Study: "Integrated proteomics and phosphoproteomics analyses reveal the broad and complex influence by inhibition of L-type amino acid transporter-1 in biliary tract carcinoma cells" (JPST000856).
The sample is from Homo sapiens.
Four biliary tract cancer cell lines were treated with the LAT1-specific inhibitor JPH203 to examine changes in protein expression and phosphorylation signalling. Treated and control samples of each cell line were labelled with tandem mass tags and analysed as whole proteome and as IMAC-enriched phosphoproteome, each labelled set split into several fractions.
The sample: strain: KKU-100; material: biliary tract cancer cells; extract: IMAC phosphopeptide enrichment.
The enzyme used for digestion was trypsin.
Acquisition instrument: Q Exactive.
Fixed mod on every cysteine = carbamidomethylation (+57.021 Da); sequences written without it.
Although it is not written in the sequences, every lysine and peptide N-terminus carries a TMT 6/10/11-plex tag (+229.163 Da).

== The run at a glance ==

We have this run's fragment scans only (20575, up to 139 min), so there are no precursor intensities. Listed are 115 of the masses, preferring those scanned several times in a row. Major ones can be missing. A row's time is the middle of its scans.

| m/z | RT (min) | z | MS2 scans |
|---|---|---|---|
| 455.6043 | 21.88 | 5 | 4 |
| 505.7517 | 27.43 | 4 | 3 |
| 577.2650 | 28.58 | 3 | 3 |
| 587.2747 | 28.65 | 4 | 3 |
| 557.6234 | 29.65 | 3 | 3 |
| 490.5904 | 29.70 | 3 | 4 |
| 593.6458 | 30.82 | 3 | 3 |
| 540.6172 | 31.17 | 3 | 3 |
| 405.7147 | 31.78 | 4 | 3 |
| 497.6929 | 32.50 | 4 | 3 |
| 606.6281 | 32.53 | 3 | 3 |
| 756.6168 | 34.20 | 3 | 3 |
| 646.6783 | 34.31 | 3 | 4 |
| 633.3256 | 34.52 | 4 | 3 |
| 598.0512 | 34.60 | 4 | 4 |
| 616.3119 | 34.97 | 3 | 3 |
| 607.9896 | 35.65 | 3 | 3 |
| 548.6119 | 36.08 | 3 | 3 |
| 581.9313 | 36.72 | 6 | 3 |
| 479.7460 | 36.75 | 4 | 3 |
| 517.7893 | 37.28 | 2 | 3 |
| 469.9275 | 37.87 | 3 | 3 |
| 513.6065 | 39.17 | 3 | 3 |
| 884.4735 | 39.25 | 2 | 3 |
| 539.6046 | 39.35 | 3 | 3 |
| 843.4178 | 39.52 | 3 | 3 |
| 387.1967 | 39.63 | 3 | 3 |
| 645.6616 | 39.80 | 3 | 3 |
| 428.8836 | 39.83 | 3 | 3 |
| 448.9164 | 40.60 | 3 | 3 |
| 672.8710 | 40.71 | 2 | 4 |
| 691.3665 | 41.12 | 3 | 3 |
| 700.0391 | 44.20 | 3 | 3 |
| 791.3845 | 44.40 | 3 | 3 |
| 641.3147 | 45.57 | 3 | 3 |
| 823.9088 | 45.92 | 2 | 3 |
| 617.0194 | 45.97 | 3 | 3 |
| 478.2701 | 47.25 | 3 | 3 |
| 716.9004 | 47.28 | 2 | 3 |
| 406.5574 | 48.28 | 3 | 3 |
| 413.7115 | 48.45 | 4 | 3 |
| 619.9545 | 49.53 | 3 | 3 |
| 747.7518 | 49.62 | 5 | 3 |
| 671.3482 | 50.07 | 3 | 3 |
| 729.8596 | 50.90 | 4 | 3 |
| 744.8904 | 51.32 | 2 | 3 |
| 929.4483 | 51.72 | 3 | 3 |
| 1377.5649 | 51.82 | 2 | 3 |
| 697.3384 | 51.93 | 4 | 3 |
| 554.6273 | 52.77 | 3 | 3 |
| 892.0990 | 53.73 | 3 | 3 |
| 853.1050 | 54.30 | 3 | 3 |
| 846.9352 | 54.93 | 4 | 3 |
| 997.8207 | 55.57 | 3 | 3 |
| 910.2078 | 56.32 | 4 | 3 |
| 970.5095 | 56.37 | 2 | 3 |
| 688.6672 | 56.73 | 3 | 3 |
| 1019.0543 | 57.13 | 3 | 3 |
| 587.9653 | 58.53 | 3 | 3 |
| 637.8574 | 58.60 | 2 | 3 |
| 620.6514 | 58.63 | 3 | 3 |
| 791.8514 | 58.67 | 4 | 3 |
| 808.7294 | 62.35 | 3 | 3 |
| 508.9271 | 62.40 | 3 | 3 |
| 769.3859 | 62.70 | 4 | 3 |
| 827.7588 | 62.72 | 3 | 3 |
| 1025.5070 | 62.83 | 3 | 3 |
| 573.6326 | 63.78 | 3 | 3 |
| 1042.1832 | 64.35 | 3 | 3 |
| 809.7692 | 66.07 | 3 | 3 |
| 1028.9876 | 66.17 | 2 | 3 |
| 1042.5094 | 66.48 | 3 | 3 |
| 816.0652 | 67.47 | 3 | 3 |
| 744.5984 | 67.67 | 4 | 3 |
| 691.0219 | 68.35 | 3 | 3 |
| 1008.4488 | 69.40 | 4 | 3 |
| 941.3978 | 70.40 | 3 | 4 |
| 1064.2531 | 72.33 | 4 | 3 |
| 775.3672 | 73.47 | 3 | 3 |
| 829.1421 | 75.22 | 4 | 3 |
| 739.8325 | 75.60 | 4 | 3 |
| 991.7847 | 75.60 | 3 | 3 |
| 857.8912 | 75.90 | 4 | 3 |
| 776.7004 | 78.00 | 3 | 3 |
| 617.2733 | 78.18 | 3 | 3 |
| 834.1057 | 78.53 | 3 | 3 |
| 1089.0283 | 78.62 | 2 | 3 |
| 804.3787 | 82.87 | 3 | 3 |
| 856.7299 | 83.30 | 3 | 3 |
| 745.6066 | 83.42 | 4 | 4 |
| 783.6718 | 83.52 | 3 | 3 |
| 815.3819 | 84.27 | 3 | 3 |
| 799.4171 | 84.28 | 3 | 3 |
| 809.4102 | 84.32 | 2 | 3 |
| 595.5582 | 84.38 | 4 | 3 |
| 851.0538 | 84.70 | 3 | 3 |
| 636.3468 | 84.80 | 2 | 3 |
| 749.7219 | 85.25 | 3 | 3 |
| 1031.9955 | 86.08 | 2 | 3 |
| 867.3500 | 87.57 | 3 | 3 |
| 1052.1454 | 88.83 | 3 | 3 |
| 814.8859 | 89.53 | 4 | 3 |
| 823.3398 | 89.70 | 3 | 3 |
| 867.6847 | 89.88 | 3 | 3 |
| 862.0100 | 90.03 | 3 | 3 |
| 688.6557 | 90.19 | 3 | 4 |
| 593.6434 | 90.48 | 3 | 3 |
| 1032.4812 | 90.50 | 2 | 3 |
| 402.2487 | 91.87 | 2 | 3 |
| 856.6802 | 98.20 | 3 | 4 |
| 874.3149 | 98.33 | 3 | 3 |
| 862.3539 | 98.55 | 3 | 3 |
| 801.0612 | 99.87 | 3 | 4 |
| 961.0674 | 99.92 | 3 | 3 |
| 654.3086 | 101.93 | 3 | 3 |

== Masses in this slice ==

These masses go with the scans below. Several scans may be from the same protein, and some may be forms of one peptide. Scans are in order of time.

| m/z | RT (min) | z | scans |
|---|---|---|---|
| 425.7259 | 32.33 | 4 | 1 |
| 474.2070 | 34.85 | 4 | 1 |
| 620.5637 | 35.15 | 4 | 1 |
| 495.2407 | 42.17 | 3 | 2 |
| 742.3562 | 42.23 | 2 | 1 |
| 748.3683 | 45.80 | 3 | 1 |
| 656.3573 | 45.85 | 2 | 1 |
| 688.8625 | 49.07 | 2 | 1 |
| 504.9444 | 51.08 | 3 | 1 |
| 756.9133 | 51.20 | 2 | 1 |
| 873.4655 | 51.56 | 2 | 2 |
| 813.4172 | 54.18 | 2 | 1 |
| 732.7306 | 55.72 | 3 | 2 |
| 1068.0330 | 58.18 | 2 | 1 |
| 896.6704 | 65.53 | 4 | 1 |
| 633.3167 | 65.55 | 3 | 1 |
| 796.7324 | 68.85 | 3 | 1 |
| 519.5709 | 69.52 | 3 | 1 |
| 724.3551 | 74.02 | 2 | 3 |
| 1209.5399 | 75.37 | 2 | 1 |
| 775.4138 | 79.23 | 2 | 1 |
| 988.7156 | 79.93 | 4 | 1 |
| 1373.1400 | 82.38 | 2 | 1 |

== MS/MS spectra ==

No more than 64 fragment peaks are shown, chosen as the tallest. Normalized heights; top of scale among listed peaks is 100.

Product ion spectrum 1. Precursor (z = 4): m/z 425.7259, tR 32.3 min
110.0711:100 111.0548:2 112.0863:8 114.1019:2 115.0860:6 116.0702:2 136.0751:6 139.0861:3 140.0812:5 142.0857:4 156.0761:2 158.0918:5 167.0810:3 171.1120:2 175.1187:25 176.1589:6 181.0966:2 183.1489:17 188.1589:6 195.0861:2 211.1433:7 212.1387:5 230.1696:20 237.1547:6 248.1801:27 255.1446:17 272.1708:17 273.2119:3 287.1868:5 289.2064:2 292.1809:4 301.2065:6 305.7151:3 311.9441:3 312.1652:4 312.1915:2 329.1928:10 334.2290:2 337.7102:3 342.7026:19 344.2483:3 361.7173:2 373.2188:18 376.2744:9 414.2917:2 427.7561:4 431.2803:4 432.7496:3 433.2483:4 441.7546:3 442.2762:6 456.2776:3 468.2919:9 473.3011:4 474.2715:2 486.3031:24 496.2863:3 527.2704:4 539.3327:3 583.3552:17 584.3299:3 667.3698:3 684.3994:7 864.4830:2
Assignments: y1 +R = 175.1187, y2 +P = 272.1708, y3 +T = 373.2188, y4 +L = 486.3031, y5 +P = 583.3552, y5++ = 292.1809, b2 +SR = 473.3011, b2++ = 237.1547, y1-NH3 = 158.0918, y2-NH3 = 255.1446, y4-H2O = 468.2919, b2-NH3 = 456.2776, b3-NH3 = 584.3299, b4-H3PO4 = 684.3994, b4-H3PO4++ = 342.7026, b6-H3PO4++ = 441.7546, a1 = 289.2064, internal PL-CO = 183.1489, internal PL = 211.1433, internal PLT = 312.1915, immonium H = 110.0711, immonium R-NH3 = 112.0863, intact tag = 230.1696
Best candidate: SRQT[Phospho]PTHPLTPR (95%)
Source protein: Origin recognition complex subunit 1 (ORC1, Q13415)

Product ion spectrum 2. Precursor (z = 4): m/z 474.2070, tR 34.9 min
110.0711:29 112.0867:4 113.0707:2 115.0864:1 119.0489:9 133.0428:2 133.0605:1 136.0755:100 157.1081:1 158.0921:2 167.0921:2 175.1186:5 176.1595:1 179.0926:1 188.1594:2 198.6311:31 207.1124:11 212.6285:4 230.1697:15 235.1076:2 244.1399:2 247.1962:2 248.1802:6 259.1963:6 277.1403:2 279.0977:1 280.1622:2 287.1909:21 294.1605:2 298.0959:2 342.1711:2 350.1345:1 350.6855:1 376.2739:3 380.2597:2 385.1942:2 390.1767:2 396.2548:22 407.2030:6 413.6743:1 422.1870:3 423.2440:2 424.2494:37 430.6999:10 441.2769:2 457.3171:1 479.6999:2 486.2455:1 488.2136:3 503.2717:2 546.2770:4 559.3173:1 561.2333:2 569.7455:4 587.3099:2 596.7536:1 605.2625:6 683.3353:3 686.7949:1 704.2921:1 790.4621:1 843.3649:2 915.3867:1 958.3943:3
Assignments: y1 +R = 175.1186, b1 +G = 287.1909, b2 +H = 424.2494, b2++ = 212.6285, b3 +Y = 587.3099, b3++ = 294.1605, y1-H2O = 157.1081, y1-NH3 = 158.0921, y2-H3PO4 = 244.1399, y3-H3PO4 = 407.2030, y5-H3PO4++ = 350.6855, y6-H3PO4++ = 430.6999, y7-H3PO4++ = 488.2136, y8-H3PO4++ = 569.7455, y9-H3PO4++ = 605.2625, a1 = 259.1963, a2 = 396.2548, a3 = 559.3173, internal YA-CO = 207.1124, internal YA = 235.1076, internal YD = 279.0977, internal CH = 298.0959, internal AYD = 350.1345, immonium H = 110.0711, immonium R-NH3 = 112.0867, immonium C(cam) = 133.0428, immonium Y = 136.0755, intact tag = 230.1697
Best candidate: GHYAYDCHRYS[Phospho]R (95%)
Source protein: Serine/arginine-rich splicing factor 7 (SRSF7, Q16629)

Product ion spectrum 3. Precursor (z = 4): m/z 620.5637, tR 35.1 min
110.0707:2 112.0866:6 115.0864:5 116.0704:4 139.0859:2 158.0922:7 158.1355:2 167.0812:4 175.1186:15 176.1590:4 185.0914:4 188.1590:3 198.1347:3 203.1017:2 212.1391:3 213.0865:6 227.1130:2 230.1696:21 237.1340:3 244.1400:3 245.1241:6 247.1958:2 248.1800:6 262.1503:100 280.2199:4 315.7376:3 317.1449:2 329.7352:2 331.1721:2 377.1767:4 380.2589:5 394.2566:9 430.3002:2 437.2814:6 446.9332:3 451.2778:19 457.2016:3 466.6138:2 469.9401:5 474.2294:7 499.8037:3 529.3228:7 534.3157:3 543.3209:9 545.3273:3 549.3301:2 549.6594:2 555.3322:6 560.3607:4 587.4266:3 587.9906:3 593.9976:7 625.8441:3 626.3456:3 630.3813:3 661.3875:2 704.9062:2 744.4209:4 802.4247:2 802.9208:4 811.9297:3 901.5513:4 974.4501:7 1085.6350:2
Assignments: y1 +R = 175.1186, y2 +S = 262.1503, y3 +N[Deamidated] = 377.1767, y4 +P = 474.2294, b1 +K = 587.4266, b2++ +A = 329.7352, b3++ +E = 394.2566, b4 +N = 901.5513, b4++ = 451.2778, b5++ +P = 499.8037, b6 +S = 1085.6350, b6++ = 543.3209, b8+++ +PR = 446.9332, y1-NH3 = 158.0922, y2-H2O = 244.1400, y2-NH3 = 245.1241, y4-NH3 = 457.2016, b6-H2O++ = 534.3157, b8-NH3++ = 661.3875, b9-NH3++ = 704.9062, internal PS-H2O = 167.0812, internal PS = 185.0914, internal PN[Deamidated] = 213.0865, immonium R-NH3 = 112.0866, intact tag = 230.1696
Best candidate: KAENPSPRSPSSQT[Phospho]PN[Deamidated]SR (80%)
Source protein: Denticleless protein homolog (DTL, Q9NZJ0), if the peptide is right

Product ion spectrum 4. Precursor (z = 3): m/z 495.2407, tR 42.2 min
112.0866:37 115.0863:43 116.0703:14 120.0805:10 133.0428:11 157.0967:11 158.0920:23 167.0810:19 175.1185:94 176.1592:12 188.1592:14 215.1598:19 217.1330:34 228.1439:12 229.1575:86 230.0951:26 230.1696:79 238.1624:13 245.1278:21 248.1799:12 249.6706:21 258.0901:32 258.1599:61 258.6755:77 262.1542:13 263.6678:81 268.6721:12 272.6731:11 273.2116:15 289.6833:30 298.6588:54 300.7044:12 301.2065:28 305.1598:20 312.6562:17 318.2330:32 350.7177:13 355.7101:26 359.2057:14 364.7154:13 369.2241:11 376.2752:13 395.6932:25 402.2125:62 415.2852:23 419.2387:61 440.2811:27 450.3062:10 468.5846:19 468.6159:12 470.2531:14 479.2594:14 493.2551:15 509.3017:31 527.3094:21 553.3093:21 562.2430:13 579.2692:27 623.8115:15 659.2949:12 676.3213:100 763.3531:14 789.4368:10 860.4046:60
Assignments: y1 +R = 175.1185, y3 +PF = 419.2387, y4 +C = 579.2692, y5 +P = 676.3213, y6 +S = 763.3531, y7 +P = 860.4046, b1 +A = 301.2065, b2++ +R = 229.1575, b3++ +S[Phospho] = 312.6562, y1-NH3 = 158.0920, y2-NH3 = 305.1598, y3-NH3 = 402.2125, y4-NH3 = 562.2430, y5-NH3 = 659.2949, b2-NH3 = 440.2811, b3-H3PO4++ = 263.6678, b5-H3PO4++ = 355.7101, b5-H2O++ = 395.6932, a1 = 273.2116, internal PF-CO = 217.1330, internal PC-CO = 230.0951, internal PF = 245.1278, internal PC = 258.0901, immonium R-NH3 = 112.0866, immonium F = 120.0805, immonium C(cam) = 133.0428, intact tag = 230.1696
Best candidate: ARS[Phospho]PSPCPFR (99%)
Source protein: Inositol-trisphosphate 3-kinase B (ITPKB, P27987)

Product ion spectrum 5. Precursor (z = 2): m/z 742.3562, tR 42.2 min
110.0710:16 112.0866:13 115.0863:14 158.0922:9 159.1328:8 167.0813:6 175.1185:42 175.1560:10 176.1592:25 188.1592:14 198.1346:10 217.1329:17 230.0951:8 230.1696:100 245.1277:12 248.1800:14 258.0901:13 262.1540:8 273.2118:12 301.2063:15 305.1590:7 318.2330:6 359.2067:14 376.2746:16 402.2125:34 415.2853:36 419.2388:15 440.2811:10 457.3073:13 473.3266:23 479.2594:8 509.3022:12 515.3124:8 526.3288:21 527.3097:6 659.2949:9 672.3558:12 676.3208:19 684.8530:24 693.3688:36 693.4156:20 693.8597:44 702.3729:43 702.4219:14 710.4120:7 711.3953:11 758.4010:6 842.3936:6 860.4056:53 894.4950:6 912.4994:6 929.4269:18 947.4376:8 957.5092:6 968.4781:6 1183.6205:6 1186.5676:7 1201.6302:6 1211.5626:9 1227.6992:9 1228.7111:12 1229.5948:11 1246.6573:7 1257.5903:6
The same neutral mass as scan 4, in a different charge state and at about the same time. Shared peaks include scan 4's b1, y1, y3, y5 and y7.
Assignments: y1 +R = 175.1185, y3 +PF = 419.2388, y5 +PC = 676.3208, y7 +PS = 860.4056, b1 +A = 301.2063, b2 +R = 457.3073, y1-NH3 = 158.0922, y2-NH3 = 305.1590, y3-NH3 = 402.2125, y5-NH3 = 659.2949, y7-H2O = 842.3936, y8-H3PO4 = 929.4269, b2-NH3 = 440.2811, b3-H3PO4 = 526.3288, b5-H3PO4 = 710.4120, a1 = 273.2118, prec-H3PO4++ = 693.3688, immonium R-NH3 = 112.0866, intact tag = 230.1696
Best candidate: ARS[Phospho]PSPCPFR (95%); else ARSPS[Phospho]PCPFR (5%)
Positional isomers that this scan does not fully resolve.
Source protein: Inositol-trisphosphate 3-kinase B (ITPKB, P27987)

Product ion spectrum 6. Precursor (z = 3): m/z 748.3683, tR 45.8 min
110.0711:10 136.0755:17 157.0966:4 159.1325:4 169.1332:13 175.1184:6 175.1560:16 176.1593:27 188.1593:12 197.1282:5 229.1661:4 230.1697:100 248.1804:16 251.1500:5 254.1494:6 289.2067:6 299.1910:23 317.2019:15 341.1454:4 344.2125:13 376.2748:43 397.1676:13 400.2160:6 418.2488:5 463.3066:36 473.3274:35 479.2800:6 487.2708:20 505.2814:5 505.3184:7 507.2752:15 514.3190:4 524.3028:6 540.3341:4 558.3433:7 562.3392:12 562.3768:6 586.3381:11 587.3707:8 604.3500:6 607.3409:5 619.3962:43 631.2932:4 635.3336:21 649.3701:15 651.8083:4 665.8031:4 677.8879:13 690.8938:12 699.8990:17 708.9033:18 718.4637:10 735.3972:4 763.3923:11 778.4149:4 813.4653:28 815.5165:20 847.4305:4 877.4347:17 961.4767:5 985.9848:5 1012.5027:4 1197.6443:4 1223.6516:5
Assignments: y1 +K = 376.2748, y2 +S = 463.3066, y3 +V = 562.3768, y4 +G = 619.3962, y5 +V = 718.4637, y6 +P = 815.5165, b1 +S = 317.2019, b6++ = 400.2160, b10++ = 631.2932, b11-H3PO4++ = 665.8031, a1 = 289.2067, internal PVG = 254.1494, intact tag = 230.1697
Best candidate: SPGRGDCSTNS[Phospho]PVGVSK (95%)
Source protein: Histone-lysine N-methyltransferase, H3 lysine-36 specific (NSD1, Q96L73)

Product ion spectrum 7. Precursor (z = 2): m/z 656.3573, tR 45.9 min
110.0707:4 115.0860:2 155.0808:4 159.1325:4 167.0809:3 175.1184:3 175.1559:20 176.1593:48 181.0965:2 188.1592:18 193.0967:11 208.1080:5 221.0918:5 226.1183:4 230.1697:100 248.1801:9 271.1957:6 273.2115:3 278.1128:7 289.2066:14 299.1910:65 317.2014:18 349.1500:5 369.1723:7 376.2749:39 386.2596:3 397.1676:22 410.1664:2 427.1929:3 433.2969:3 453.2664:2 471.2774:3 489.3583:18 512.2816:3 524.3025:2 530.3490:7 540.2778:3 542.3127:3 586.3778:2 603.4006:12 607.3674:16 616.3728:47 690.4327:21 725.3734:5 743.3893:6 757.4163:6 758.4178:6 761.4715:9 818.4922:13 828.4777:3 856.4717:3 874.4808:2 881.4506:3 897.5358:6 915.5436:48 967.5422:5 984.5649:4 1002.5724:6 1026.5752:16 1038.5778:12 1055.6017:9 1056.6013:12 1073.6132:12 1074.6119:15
Assignments: y1 +K = 376.2749, y2 +L = 489.3583, y3 +N = 603.4006, y4 +S = 690.4327, y5 +A = 761.4715, y6 +G = 818.4922, y7 +P = 915.5436, b1 +S[Phospho] = 397.1676, y3-NH3 = 586.3778, y7-H2O = 897.5358, b3-H3PO4 = 453.2664, b4-H3PO4 = 524.3025, b6-H3PO4 = 725.3734, a1 = 369.1723, prec-H3PO4++ = 607.3674, internal PGA = 226.1183, internal PGASN = 427.1929, internal PGASNL = 540.2778, intact tag = 230.1697
Best candidate: S[Phospho]PGASNLK (99%)
Source protein: Nuclear factor NF-kappa-B p100 subunit (NFKB2, Q00653)

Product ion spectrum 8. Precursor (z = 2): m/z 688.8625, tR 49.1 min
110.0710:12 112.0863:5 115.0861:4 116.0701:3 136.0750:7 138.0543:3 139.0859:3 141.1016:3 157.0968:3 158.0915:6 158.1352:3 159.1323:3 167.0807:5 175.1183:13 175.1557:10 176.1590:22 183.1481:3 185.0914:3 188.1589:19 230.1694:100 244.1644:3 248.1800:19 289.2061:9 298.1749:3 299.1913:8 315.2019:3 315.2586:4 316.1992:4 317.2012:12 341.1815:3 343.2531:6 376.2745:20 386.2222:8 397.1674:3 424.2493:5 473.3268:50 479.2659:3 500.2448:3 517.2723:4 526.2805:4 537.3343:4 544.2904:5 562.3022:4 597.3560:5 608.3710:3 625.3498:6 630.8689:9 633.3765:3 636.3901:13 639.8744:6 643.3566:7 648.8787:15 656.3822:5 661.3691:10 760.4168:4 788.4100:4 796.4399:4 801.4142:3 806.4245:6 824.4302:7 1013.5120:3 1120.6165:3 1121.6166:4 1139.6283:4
Assignments: y1 +K = 376.2745, y2 +P = 473.3268, y3 +Y = 636.3901, b1 +S = 317.2012, b2-H3PO4 = 386.2222, b4-H3PO4 = 544.2904, b5-H3PO4 = 643.3566, b6-H3PO4 = 806.4245, a1 = 289.2061, prec-H3PO4++ = 639.8744, immonium Y = 136.0750, intact tag = 230.1694
Best candidate: SS[Phospho]GTVYPK (35%); else S[Phospho]SGTVYPK (35%); else SSGT[Phospho]VYPK (25%)
Positional isomers that this scan does not fully resolve.
Source protein: CD2-associated protein (CD2AP, Q9Y5K6)

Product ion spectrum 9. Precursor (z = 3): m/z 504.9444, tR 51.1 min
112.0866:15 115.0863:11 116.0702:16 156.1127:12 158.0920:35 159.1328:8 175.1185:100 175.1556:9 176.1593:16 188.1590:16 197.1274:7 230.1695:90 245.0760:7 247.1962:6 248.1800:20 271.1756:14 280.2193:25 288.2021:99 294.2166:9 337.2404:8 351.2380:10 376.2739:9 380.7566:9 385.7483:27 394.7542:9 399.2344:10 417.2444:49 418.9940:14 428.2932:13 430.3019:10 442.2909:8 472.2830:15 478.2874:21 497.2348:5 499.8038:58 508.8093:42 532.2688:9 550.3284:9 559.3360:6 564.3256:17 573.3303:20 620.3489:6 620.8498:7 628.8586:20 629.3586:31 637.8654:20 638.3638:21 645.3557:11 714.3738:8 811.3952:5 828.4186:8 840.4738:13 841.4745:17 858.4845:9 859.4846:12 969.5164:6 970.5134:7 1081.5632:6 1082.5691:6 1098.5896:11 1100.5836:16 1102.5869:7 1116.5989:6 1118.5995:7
Assignments: y1 +R = 175.1185, y2 +L = 288.2021, y3 +E = 417.2444, y4 +D = 532.2688, y5 +L = 645.3557, b1++ +K = 294.2166, b2++ +N = 351.2380, y1-NH3 = 158.0920, y2-NH3 = 271.1756, y3-H2O = 399.2344, y6-H3PO4 = 714.3738, y7-H3PO4 = 828.4186, b3-H3PO4++ = 385.7483, b4-H3PO4++ = 442.2909, b5-H3PO4++ = 499.8038, b6-H3PO4++ = 564.3256, a3 = 840.4738, prec-H3PO4+++ = 472.2830, internal DE = 245.0760, immonium R-NH3 = 112.0866, intact tag = 230.1695
Best candidate: KNS[Phospho]LDELR (99%)
Source protein: CD2-associated protein (CD2AP, Q9Y5K6)

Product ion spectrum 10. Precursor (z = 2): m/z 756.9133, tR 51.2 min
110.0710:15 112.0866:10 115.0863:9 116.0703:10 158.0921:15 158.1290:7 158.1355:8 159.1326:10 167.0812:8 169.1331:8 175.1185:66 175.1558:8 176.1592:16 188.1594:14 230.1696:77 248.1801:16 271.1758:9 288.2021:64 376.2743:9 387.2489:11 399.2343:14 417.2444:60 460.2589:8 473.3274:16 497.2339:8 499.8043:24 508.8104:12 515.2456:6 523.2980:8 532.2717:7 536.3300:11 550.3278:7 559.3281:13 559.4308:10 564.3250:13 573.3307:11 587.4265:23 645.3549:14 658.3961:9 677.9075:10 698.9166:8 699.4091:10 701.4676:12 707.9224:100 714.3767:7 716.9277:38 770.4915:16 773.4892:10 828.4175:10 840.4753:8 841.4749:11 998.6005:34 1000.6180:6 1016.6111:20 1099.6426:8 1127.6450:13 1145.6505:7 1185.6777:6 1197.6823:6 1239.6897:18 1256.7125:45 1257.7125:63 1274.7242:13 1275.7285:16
Same neutral mass as scan 9, at another charge and at about the same time. The peaks in common include that scan's y1, y2, y3, y4 and y5.
Assignments: y1 +R = 175.1185, y2 +L = 288.2021, y3 +E = 417.2444, y4 +D = 532.2717, y5 +L = 645.3549, b1 +K = 587.4265, b2 +N = 701.4676, y1-NH3 = 158.0921, y2-NH3 = 271.1758, y3-H2O = 399.2343, y4-NH3 = 515.2456, y6-H3PO4 = 714.3767, y7-H3PO4 = 828.4175, b3-H3PO4 = 770.4915, b5-H3PO4 = 998.6005, b5-H3PO4++ = 499.8043, b6-H3PO4 = 1127.6450, b6-H3PO4++ = 564.3250, a1 = 559.4308, a3 = 840.4753, prec-H3PO4++ = 707.9224, immonium R-NH3 = 112.0866, intact tag = 230.1696
Best candidate: KNS[Phospho]LDELR (99%)
Source protein: CD2-associated protein (CD2AP, Q9Y5K6)

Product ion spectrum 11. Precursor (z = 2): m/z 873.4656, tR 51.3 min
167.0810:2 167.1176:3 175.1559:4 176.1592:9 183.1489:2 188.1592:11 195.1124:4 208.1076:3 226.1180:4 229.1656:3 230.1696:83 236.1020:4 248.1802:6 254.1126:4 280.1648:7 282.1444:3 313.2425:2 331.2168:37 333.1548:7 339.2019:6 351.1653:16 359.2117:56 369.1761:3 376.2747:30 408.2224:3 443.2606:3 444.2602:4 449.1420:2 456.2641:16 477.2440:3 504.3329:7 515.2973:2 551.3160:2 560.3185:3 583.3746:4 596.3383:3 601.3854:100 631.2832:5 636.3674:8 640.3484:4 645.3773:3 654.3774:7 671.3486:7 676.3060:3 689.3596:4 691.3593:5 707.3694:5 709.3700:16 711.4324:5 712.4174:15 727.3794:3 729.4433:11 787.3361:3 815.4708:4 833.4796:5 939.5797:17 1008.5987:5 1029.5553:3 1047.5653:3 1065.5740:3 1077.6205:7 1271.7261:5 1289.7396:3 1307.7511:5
Assignments: y1 +K = 376.2747, y2 +Q = 504.3329, y3 +P = 601.3854, y4 +Q = 729.4433, y6 +PL = 939.5797, b1 +E = 359.2117, b2 +P = 456.2641, b4 +PS = 640.3484, y3-H2O = 583.3746, y4-H2O = 711.4324, y4-NH3 = 712.4174, y7-H3PO4 = 1008.5987, y10-H3PO4 = 1289.7396, y10-H3PO4++ = 645.3773, b5-H3PO4 = 709.3700, b8-H3PO4 = 1047.5653, a1 = 331.2168, internal PP-CO = 167.1176, internal PP = 195.1124, internal QP = 226.1180, internal PPS = 282.1444, internal PLQ = 339.2019, internal PPSS[Phospho] = 449.1420, intact tag = 230.1696
Best candidate: EPPSS[Phospho]PLQPQK (99%)
Source protein: La-related protein 4B (LARP4B, Q92615)

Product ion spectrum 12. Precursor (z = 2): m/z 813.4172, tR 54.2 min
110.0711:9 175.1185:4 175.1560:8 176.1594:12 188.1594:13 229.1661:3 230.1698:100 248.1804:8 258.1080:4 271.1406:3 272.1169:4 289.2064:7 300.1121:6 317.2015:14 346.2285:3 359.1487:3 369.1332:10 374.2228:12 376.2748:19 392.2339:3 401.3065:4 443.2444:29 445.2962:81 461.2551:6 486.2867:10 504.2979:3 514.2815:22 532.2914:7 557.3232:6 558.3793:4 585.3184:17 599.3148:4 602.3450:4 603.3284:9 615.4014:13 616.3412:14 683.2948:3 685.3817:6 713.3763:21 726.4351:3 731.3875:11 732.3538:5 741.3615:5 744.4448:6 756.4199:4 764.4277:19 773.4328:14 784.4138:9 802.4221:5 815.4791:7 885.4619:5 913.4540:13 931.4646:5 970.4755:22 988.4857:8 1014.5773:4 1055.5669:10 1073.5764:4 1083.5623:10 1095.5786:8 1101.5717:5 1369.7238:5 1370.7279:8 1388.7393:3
Assignments: y1 +K = 376.2748, y4 +GLS[Phospho] = 713.3763, b5 = 913.4540, b6 +G = 970.4755, b7 +L = 1083.5623, y2-H3PO4 = 445.2962, y3-H3PO4 = 558.3793, y4-H3PO4 = 615.4014, a5 = 885.4619, a7 = 1055.5669, prec-H3PO4++ = 764.4277, intact tag = 230.1698
Best candidate: GNY[Phospho]RLGLS[Phospho]K (95%)
Source protein: Zinc finger protein 169 (ZNF169, Q14929)

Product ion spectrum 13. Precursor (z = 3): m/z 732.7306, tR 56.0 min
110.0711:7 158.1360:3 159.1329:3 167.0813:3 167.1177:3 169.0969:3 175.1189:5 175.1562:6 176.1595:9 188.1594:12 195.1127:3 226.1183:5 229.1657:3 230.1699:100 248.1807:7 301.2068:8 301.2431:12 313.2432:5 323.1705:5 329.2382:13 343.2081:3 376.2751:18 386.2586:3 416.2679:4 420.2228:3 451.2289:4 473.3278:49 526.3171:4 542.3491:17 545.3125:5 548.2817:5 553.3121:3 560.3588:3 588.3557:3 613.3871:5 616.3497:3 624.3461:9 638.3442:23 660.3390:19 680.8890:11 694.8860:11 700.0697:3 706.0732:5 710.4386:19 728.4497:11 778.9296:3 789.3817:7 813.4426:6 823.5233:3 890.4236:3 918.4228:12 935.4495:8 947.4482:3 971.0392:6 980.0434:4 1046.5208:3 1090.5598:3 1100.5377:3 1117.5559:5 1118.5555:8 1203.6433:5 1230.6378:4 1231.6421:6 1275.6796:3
Assignments: y1 +K = 376.2751, y2 +P = 473.3278, b1 +V = 329.2382, b2 +S = 416.2679, b3 +E = 545.3125, b4 +D = 660.3390, b5 +E = 789.3817, b6 +E = 918.4228, b7 +K = 1275.6796, b7++ = 638.3442, b8++ +L = 694.8860, b10++ +PA = 778.9296, y3-H3PO4 = 542.3491, y4-H3PO4 = 613.3871, y5-H3PO4 = 710.4386, y6-H3PO4 = 823.5233, b11-H3PO4++ = 813.4426, a1 = 301.2431, a6 = 890.4236, prec-H3PO4+++ = 700.0697, internal PA = 169.0969, internal EEK = 616.3497, intact tag = 230.1699
Best candidate: VSEDEEKLPAS[Phospho]PK (99%)
Source protein: [F-actin]-monooxygenase MICAL3 (MICAL3, Q7RTP6)

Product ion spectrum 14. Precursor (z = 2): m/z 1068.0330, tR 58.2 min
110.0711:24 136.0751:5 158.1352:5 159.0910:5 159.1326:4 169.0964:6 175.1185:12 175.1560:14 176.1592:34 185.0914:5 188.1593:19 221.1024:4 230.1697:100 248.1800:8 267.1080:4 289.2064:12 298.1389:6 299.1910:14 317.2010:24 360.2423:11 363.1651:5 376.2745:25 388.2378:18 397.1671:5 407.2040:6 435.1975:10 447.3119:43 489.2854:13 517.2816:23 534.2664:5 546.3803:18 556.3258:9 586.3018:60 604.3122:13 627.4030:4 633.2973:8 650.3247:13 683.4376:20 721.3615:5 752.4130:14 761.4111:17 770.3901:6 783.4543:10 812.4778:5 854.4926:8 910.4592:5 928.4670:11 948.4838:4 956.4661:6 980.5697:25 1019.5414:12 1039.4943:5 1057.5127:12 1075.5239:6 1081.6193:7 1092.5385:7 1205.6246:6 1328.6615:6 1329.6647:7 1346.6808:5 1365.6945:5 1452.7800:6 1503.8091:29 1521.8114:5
Assignments: y1 +K = 376.2745, y2 +A = 447.3119, y3 +V = 546.3803, y4 +H = 683.4376, y5 +E = 812.4778, y7 +PA = 980.5697, y8 +T = 1081.6193, b1 +S = 317.2010, b2 +A = 388.2378, b3 +E = 517.2816, b4 +S = 604.3122, b4-H2O = 586.3018, b6-H3PO4 = 770.3901, b7-H3PO4 = 956.4661, b8-H3PO4 = 1057.5127, a1 = 289.2064, a2 = 360.2423, a3 = 489.2854, internal PA = 169.0964, internal SP = 185.0914, internal EH = 267.1080, internal PAE = 298.1389, internal PAEH = 435.1975, internal PAEHV = 534.2664, immonium H = 110.0711, immonium W = 159.0910, intact tag = 230.1697
Best candidate: SAESPS[Phospho]WTPAEHVAK (85%); else SAES[Phospho]PSWTPAEHVAK (10%)
Positional isomers that this scan does not fully resolve.
Source protein: Origin recognition complex subunit 1 (ORC1, Q13415)

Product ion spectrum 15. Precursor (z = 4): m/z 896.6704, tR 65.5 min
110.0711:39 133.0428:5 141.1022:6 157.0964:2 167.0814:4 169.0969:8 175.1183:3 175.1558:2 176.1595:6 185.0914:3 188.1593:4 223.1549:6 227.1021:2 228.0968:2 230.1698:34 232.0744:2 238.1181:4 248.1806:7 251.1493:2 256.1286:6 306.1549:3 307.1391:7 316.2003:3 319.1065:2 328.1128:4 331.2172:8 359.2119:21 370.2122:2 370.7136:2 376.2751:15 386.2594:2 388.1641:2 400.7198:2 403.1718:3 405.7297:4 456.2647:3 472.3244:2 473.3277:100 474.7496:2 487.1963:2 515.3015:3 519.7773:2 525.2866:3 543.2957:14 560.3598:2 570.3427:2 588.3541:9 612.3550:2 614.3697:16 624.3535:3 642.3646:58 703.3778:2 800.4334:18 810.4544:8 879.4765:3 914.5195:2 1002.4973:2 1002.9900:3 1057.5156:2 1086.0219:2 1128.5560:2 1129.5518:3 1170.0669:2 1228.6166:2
Assignments: y1 +K = 376.2751, y2 +P = 473.3277, y3 +D = 588.3541, y4 +D = 703.3778, y5 +P = 800.4334, y5++ = 400.7198, b1 +E = 359.2119, b2 +P = 456.2647, b3 +S = 543.2957, b4 +V = 642.3646, b6 +PA = 810.4544, b8 +SC = 1057.5156, b9 +A = 1128.5560, y3-H2O = 570.3427, b3-H2O = 525.2866, b4-H2O = 624.3535, b7-H2O = 879.4765, a1 = 331.2172, a3 = 515.3015, a4 = 614.3697, internal PA-CO = 141.1022, internal PS-CO = 157.0964, internal PS-H2O = 167.0814, internal PA = 169.0969, internal PS = 185.0914, internal HL-CO = 223.1549, internal CA = 232.0744, internal PAS-H2O = 238.1181, internal HL = 251.1493, internal PAS = 256.1286, internal PAH = 306.1549, internal ASC = 319.1065, internal PDD = 328.1128, internal PASCA = 487.1963, immonium H = 110.0711, immonium C(cam) = 133.0428, intact tag = 230.1698, b9 iso1 = 1129.5518
Best candidate: EPSVPASCAVSATYERS[Phospho]PS[Phospho]PAHLPDDPK (35%); else EPSVPASCAVS[Phospho]ATYERS[Phospho]PSPAHLPDDPK (10%); else EPSVPASCAVS[Phospho]ATYERSPS[Phospho]PAHLPDDPK (10%); else EPSVPASCAVSATY[Phospho]ERS[Phospho]PSPAHLPDDPK (5%)
Positional isomers that this scan does not fully resolve.
Source protein: La-related protein 4B (LARP4B, Q92615), if the peptide is right

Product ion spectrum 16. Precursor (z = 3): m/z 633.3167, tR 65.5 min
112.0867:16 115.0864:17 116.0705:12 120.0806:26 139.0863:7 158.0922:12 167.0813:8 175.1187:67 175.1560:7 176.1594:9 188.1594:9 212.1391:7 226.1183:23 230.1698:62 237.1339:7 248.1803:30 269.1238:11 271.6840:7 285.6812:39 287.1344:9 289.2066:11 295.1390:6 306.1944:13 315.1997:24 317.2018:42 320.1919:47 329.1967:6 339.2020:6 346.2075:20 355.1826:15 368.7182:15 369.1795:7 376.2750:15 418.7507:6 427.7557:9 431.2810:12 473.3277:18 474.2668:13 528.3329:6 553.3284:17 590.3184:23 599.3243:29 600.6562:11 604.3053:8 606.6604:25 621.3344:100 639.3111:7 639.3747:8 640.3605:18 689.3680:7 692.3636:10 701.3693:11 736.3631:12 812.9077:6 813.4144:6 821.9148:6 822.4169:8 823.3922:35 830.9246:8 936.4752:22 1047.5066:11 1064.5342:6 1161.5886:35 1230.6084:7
Assignments: y1 +R = 175.1187, y4 +GLE = 474.2668, y5 +F = 621.3344, y6 +D = 736.3631, y7 +S = 823.3922, y8 +L = 936.4752, y9 +Q = 1064.5342, y10 +P = 1161.5886, b1 +S = 317.2018, b3++ +PR = 285.6812, b4++ +S[Phospho] = 369.1795, b9++ = 639.3111, y1-NH3 = 158.0922, y2-NH3 = 287.1344, y5-NH3 = 604.3053, y9-NH3 = 1047.5066, y11-H3PO4 = 1230.6084, b3-NH3 = 553.3284, b4-H3PO4 = 639.3747, b4-H3PO4++ = 320.1919, b5-H3PO4++ = 368.7182, b9-H3PO4++ = 590.3184, b11-H3PO4++ = 692.3636, a1 = 289.2066, prec-H3PO4+++ = 600.6562, internal PQ = 226.1183, internal PQL = 339.2020, immonium R-NH3 = 112.0867, immonium F = 120.0806, intact tag = 230.1698
Best candidate: SPRS[Phospho]PQLSDFGLER (99%)
Source protein: Spindle and kinetochore-associated protein 3 (SKA3, Q8IX90)

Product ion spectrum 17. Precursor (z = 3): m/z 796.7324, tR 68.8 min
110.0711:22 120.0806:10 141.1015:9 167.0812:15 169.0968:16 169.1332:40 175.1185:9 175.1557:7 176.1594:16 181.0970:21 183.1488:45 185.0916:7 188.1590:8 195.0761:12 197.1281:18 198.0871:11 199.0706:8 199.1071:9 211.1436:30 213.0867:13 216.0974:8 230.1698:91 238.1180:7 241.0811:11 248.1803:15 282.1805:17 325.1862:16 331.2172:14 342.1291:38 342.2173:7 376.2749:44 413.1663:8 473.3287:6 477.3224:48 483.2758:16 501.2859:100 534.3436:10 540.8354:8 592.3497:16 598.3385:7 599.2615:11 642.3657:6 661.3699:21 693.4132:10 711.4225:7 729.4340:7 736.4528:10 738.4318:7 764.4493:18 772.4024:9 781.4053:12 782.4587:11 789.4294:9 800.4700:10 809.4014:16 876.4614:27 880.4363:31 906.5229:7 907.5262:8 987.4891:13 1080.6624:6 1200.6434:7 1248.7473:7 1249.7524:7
Assignments: y1 +K = 376.2749, y2 +T = 477.3224, y3 +D = 592.3497, b1 +T = 331.2172, b3 +ST[Phospho] = 599.2615, b5 +PL = 809.4014, b6 +A = 880.4363, y4-H3PO4 = 661.3699, y5-H3PO4 = 789.4294, y6-H3PO4 = 876.4614, y9-H3PO4 = 1200.6434, b3-H3PO4 = 501.2859, b4-H3PO4 = 598.3385, b5-H3PO4 = 711.4225, b6-H3PO4 = 782.4587, a5 = 781.4053, internal PLA = 282.1805, internal PVQ = 325.1862, intact tag = 230.1698
Best candidate: TST[Phospho]PLAPLPVQSQS[Phospho]DTK (75%); else TS[Phospho]TPLAPLPVQSQS[Phospho]DTK (20%)
Positional isomers that this scan does not fully resolve.
Source protein: [F-actin]-monooxygenase MICAL3 (MICAL3, Q7RTP6)

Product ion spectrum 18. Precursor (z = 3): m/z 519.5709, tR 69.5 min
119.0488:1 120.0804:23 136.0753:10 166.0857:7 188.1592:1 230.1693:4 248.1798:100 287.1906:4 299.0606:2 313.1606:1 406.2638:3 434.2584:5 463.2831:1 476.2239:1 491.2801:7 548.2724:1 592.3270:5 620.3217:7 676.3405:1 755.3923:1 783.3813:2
Assignments: y1 +F = 166.0857, b1 +G = 287.1906, b2 +F = 434.2584, b3 +G = 491.2801, b4 +E = 620.3217, b5 +Y = 783.3813, y6-H3PO4 = 676.3405, b8-H3PO4++ = 548.2724, a2 = 406.2638, a3 = 463.2831, a4 = 592.3270, a5 = 755.3923, immonium F = 120.0804, immonium Y = 136.0753, intact tag = 230.1693
Best candidate: GFGEYSRS[Phospho]PTF (80%); else GFGEYS[Phospho]RSPTF (15%)
Positional isomers that this scan does not fully resolve.
Source protein: BRCA1-A complex subunit Abraxas 1 (ABRAXAS1, Q6UWZ7)

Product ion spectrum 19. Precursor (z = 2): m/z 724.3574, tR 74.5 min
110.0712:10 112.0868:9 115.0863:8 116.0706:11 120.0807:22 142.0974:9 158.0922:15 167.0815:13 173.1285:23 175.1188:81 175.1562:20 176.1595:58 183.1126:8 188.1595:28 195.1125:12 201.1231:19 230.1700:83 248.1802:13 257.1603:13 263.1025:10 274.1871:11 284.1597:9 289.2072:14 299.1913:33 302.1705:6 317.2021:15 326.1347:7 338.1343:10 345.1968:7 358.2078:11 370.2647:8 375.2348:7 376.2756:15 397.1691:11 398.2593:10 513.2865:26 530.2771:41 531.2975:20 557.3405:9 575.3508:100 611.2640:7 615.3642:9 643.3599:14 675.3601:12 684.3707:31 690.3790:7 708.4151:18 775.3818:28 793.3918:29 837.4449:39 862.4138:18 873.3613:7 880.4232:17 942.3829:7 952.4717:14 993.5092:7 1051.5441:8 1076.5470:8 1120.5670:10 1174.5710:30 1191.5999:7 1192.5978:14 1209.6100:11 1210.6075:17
Assignments: y1 +R = 175.1188, y2 +V = 274.1871, y3 +T = 375.2348, y5 +SL = 575.3508, y6 +D = 690.3790, y7 +F = 837.4449, y8 +D = 952.4717, y9 +V = 1051.5441, b1 +S[Phospho] = 397.1691, b3 +VD = 611.2640, b5 +FD = 873.3613, y1-NH3 = 158.0922, y2-NH3 = 257.1603, y3-NH3 = 358.2078, y5-H2O = 557.3405, b2-H3PO4 = 398.2593, b3-H3PO4 = 513.2865, b5-H3PO4 = 775.3818, b6-H3PO4 = 862.4138, b6-H2O = 942.3829, b8-H3PO4 = 1076.5470, prec-H3PO4++ = 675.3601, internal SLT-H2O = 284.1597, internal SLT = 302.1705, immonium R-NH3 = 112.0868, immonium F = 120.0807, intact tag = 230.1700
Best candidate: S[Phospho]VDFDSLTVR (99%)
Source protein: CD2-associated protein (CD2AP, Q9Y5K6)

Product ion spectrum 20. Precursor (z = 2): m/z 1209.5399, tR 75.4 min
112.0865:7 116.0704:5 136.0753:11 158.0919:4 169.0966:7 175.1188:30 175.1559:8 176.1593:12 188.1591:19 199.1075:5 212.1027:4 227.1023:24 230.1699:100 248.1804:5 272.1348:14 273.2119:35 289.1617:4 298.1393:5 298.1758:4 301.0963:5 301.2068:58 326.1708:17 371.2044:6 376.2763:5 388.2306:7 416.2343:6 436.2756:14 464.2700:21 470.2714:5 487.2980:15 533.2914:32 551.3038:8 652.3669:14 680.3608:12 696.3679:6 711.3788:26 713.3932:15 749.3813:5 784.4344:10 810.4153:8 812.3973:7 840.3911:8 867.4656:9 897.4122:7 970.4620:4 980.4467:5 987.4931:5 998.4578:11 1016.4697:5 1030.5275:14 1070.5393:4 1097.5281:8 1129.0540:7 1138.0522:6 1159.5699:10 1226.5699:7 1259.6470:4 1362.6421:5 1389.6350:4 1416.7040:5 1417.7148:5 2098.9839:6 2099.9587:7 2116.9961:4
Assignments: y1 +R = 175.1188, y2 +N = 289.1617, y3 +V = 388.2306, y4 +V = 487.2980, y6 +PE = 713.3932, y7 +A = 784.4344, b1 +A = 301.2068, b2 +Y = 464.2700, y1-NH3 = 158.0919, y2-NH3 = 272.1348, y3-NH3 = 371.2044, y4-NH3 = 470.2714, y6-NH3 = 696.3679, y8-CH4SO = 867.4656, y9-CH4SO = 1030.5275, y10-CH4SO = 1159.5699, y13-CH4SO = 1416.7040, b3-H3PO4 = 533.2914, b4-H3PO4 = 680.3608, b5-H3PO4 = 840.3911, b6-H3PO4 = 897.4122, b7-H3PO4 = 998.4578, b8-H3PO4 = 1097.5281, b9-H3PO4 = 1226.5699, b10-H3PO4 = 1389.6350, a1 = 273.2119, a2 = 436.2756, internal AP = 169.0966, internal PE-CO = 199.1075, internal PE = 227.1023, internal APE = 298.1393, internal PEV = 326.1708, immonium R-NH3 = 112.0865, immonium Y = 136.0753, intact tag = 230.1699, y13-CH4SO iso1 = 1417.7148
Best candidate: AYS[Phospho]FCGTVEYM[Oxidation]APEVVNR (98%)
Source protein: Ribosomal protein S6 kinase alpha-6 (RPS6KA6, Q9UK32) (or a close relative)

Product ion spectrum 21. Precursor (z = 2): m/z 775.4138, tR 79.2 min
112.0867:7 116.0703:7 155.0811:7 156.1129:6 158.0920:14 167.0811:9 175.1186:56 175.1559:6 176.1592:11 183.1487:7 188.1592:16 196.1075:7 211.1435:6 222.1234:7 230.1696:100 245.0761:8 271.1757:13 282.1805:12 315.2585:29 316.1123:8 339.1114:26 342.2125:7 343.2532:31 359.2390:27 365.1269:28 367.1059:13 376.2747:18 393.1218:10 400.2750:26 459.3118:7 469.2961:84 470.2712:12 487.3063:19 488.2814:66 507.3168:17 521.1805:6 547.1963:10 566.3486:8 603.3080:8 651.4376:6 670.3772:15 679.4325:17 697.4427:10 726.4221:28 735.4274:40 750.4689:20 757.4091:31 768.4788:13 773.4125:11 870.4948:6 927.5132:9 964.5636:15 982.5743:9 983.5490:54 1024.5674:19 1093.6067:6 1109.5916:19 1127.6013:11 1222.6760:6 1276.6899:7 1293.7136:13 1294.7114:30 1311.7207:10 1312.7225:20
Assignments: y1 +R = 175.1186, y3 +AL = 359.2390, y4 +E = 488.2814, y5 +D = 603.3080, y7 +AV = 773.4125, y9 +PL = 983.5490, b1 +L = 343.2532, b2 +G = 400.2750, y1-NH3 = 158.0920, y2-NH3 = 271.1757, y3-NH3 = 342.2125, y4-H2O = 470.2712, y11-H3PO4 = 1109.5916, b3-H3PO4 = 469.2961, b4-H3PO4 = 566.3486, b5-H3PO4 = 679.4325, b6-H3PO4 = 750.4689, b8-H3PO4 = 964.5636, b9-H3PO4 = 1093.6067, a1 = 315.2585, prec-H3PO4++ = 726.4221, internal PL-CO = 183.1487, internal PL = 211.1435, internal DE = 245.0761, internal PLA = 282.1805, internal DEA = 316.1123, immonium R-NH3 = 112.0867, intact tag = 230.1696
Best candidate: LGS[Phospho]PLAVDEALR (99%)
Source protein: [F-actin]-monooxygenase MICAL3 (MICAL3, Q7RTP6)

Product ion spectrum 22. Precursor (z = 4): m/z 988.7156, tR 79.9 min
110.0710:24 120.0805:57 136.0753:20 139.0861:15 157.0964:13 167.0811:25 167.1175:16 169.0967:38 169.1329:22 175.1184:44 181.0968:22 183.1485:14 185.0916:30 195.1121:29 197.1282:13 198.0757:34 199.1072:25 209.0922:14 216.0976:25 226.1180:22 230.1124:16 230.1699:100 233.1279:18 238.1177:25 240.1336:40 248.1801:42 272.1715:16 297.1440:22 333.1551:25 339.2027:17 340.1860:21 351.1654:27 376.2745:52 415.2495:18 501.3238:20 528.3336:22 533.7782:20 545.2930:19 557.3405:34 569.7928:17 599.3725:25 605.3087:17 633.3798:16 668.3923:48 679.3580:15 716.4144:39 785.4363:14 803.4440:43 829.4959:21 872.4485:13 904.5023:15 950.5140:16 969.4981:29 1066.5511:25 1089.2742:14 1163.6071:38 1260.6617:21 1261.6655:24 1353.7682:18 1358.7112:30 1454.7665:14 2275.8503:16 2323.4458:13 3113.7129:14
Assignments: y1 +R = 175.1184, y5 = 557.3405, y8 +GEE = 872.4485, y9 +P = 969.4981, y10 +P = 1066.5511, y10++ = 533.7782, y11 +P = 1163.6071, y12 +P = 1260.6617, y13++ +P = 679.3580, y14 +P = 1454.7665, b3 +TLG = 501.3238, b5 +SQ = 716.4144, b6 +S = 803.4440, b7 +F = 950.5140, b6-H2O = 785.4363, immonium F = 120.0805, intact tag = 230.1699, y12 iso1 = 1261.6655
Best candidate: TLGSQSFNTSDSAMLT[Phospho]PPSS[Phospho]PPPPPPPGEEPATLR picked at isotope +2 (15%); else TLGSQSFNT[Phospho]SDSAMLTPPSS[Phospho]PPPPPPPGEEPATLR picked at isotope +2 (10%); else TLGSQSFNT[Phospho]SDSAMLT[Phospho]PPSSPPPPPPPGEEPATLR picked at isotope +2 (10%); else TLGSQSFNTS[Phospho]DSAMLTPPSS[Phospho]PPPPPPPGEEPATLR picked at isotope +2 (10%)
Positional isomers that this scan does not fully resolve.
Source protein: [F-actin]-monooxygenase MICAL3 (MICAL3, Q7RTP6), if the peptide is right

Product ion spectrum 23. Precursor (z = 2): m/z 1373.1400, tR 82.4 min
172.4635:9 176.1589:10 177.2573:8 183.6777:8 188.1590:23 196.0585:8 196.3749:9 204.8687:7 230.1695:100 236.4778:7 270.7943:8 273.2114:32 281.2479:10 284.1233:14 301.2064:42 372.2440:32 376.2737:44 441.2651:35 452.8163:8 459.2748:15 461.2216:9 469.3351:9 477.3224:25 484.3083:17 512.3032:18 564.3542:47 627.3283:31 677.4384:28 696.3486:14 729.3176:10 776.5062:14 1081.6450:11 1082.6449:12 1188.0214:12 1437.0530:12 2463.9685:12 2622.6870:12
Assignments: y1 +K = 376.2737, y2 +T = 477.3224, y3 +S = 564.3542, y4 +L = 677.4384, y5 +V = 776.5062, y8 +GFT = 1081.6450, b1 +A = 301.2064, b2 +A = 372.2440, b3-H3PO4 = 441.2651, b4-H3PO4 = 512.3032, b5-H3PO4 = 627.3283, a1 = 273.2114, internal PAD = 284.1233, intact tag = 230.1695, y8 iso1 = 1082.6449
Best candidate: AAS[Phospho]ADSTTEGT[Phospho]PADGFTVLSTK (40%); else AAS[Phospho]ADS[Phospho]TTEGTPADGFTVLSTK (25%); else AAS[Phospho]ADSTT[Phospho]EGTPADGFTVLSTK (15%); else AAS[Phospho]ADST[Phospho]TEGTPADGFTVLSTK (15%)
Positional isomers that this scan does not fully resolve.
Source protein: Core histone macro-H2A.1 (MACROH2A1, O75367)

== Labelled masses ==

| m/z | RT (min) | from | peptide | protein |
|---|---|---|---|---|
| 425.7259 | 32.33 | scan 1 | SRQT[Phospho]PTHPLTPR | ORC1 |
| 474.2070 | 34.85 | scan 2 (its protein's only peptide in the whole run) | GHYAYDCHRYS[Phospho]R | SRSF7 (rests on one peptide) |
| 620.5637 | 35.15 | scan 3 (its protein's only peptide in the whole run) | KAENPSPRSPSSQT[Phospho]PN[Deamidated]SR (uncertain) | DTL, if the peptide is right (rests on one peptide) |
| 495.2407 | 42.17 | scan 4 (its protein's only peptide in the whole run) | ARS[Phospho]PSPCPFR | ITPKB (rests on one peptide) |
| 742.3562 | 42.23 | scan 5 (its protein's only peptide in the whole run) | ARS[Phospho]PSPCPFR (site uncertain) | ITPKB (rests on one peptide) |
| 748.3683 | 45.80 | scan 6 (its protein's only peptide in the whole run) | SPGRGDCSTNS[Phospho]PVGVSK | NSD1 (rests on one peptide) |
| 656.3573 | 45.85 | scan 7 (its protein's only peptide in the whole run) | S[Phospho]PGASNLK | NFKB2 (rests on one peptide) |
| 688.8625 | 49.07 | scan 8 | SS[Phospho]GTVYPK (site uncertain) | CD2AP |
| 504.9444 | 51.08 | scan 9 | KNS[Phospho]LDELR | CD2AP |
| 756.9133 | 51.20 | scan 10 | KNS[Phospho]LDELR | CD2AP |
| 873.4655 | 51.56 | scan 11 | EPPSS[Phospho]PLQPQK | LARP4B |
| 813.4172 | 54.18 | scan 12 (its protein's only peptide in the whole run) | GNY[Phospho]RLGLS[Phospho]K | ZNF169 (rests on one peptide) |
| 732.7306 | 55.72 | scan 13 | VSEDEEKLPAS[Phospho]PK | MICAL3 |
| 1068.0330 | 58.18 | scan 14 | SAESPS[Phospho]WTPAEHVAK (site uncertain) | ORC1 |
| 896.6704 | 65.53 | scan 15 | EPSVPASCAVSATYERS[Phospho]PS[Phospho]PAHLPDDPK (only a guess) | LARP4B, if the peptide is right |
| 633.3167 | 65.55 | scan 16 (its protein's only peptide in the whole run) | SPRS[Phospho]PQLSDFGLER | SKA3 (rests on one peptide) |
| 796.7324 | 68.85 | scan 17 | TST[Phospho]PLAPLPVQSQS[Phospho]DTK (site uncertain) | MICAL3 |
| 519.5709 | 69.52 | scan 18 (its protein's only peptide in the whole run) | GFGEYSRS[Phospho]PTF (site uncertain) | ABRAXAS1 (rests on one peptide) |
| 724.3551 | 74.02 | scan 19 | S[Phospho]VDFDSLTVR | CD2AP |
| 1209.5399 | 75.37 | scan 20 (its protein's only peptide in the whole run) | AYS[Phospho]FCGTVEYM[Oxidation]APEVVNR | RPS6KA6 (or a close relative) (rests on one peptide) |
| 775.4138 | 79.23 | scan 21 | LGS[Phospho]PLAVDEALR | MICAL3 |
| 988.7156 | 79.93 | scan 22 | TLGSQSFNTSDSAMLT[Phospho]PPSS[Phospho]PPPPPPPGEEPATLR picked at isotope +2 (only a guess) | MICAL3, if the peptide is right |
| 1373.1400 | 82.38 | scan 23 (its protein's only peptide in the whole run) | AAS[Phospho]ADSTTEGT[Phospho]PADGFTVLSTK (site uncertain) | MACROH2A1 (rests on one peptide) |

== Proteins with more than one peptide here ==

- Scans 1 and 14: 2 peptides of Origin recognition complex subunit 1 (ORC1, Q13415). These scans cover residues 196-210 and 221-232 of its 861 residues.
- Scans 8, 9, 10 and 19: 3 peptides of CD2-associated protein (CD2AP, Q9Y5K6). These scans cover residues 404-411, 458-467 and 580-587 of its 639 residues.
- Scans 13, 17 and 21: 3 peptides of [F-actin]-monooxygenase MICAL3 (MICAL3, Q7RTP6). These scans cover residues 1133-1145, 1289-1305 and 1308-1319 of its 2002 residues. Scan 22 may belong here too.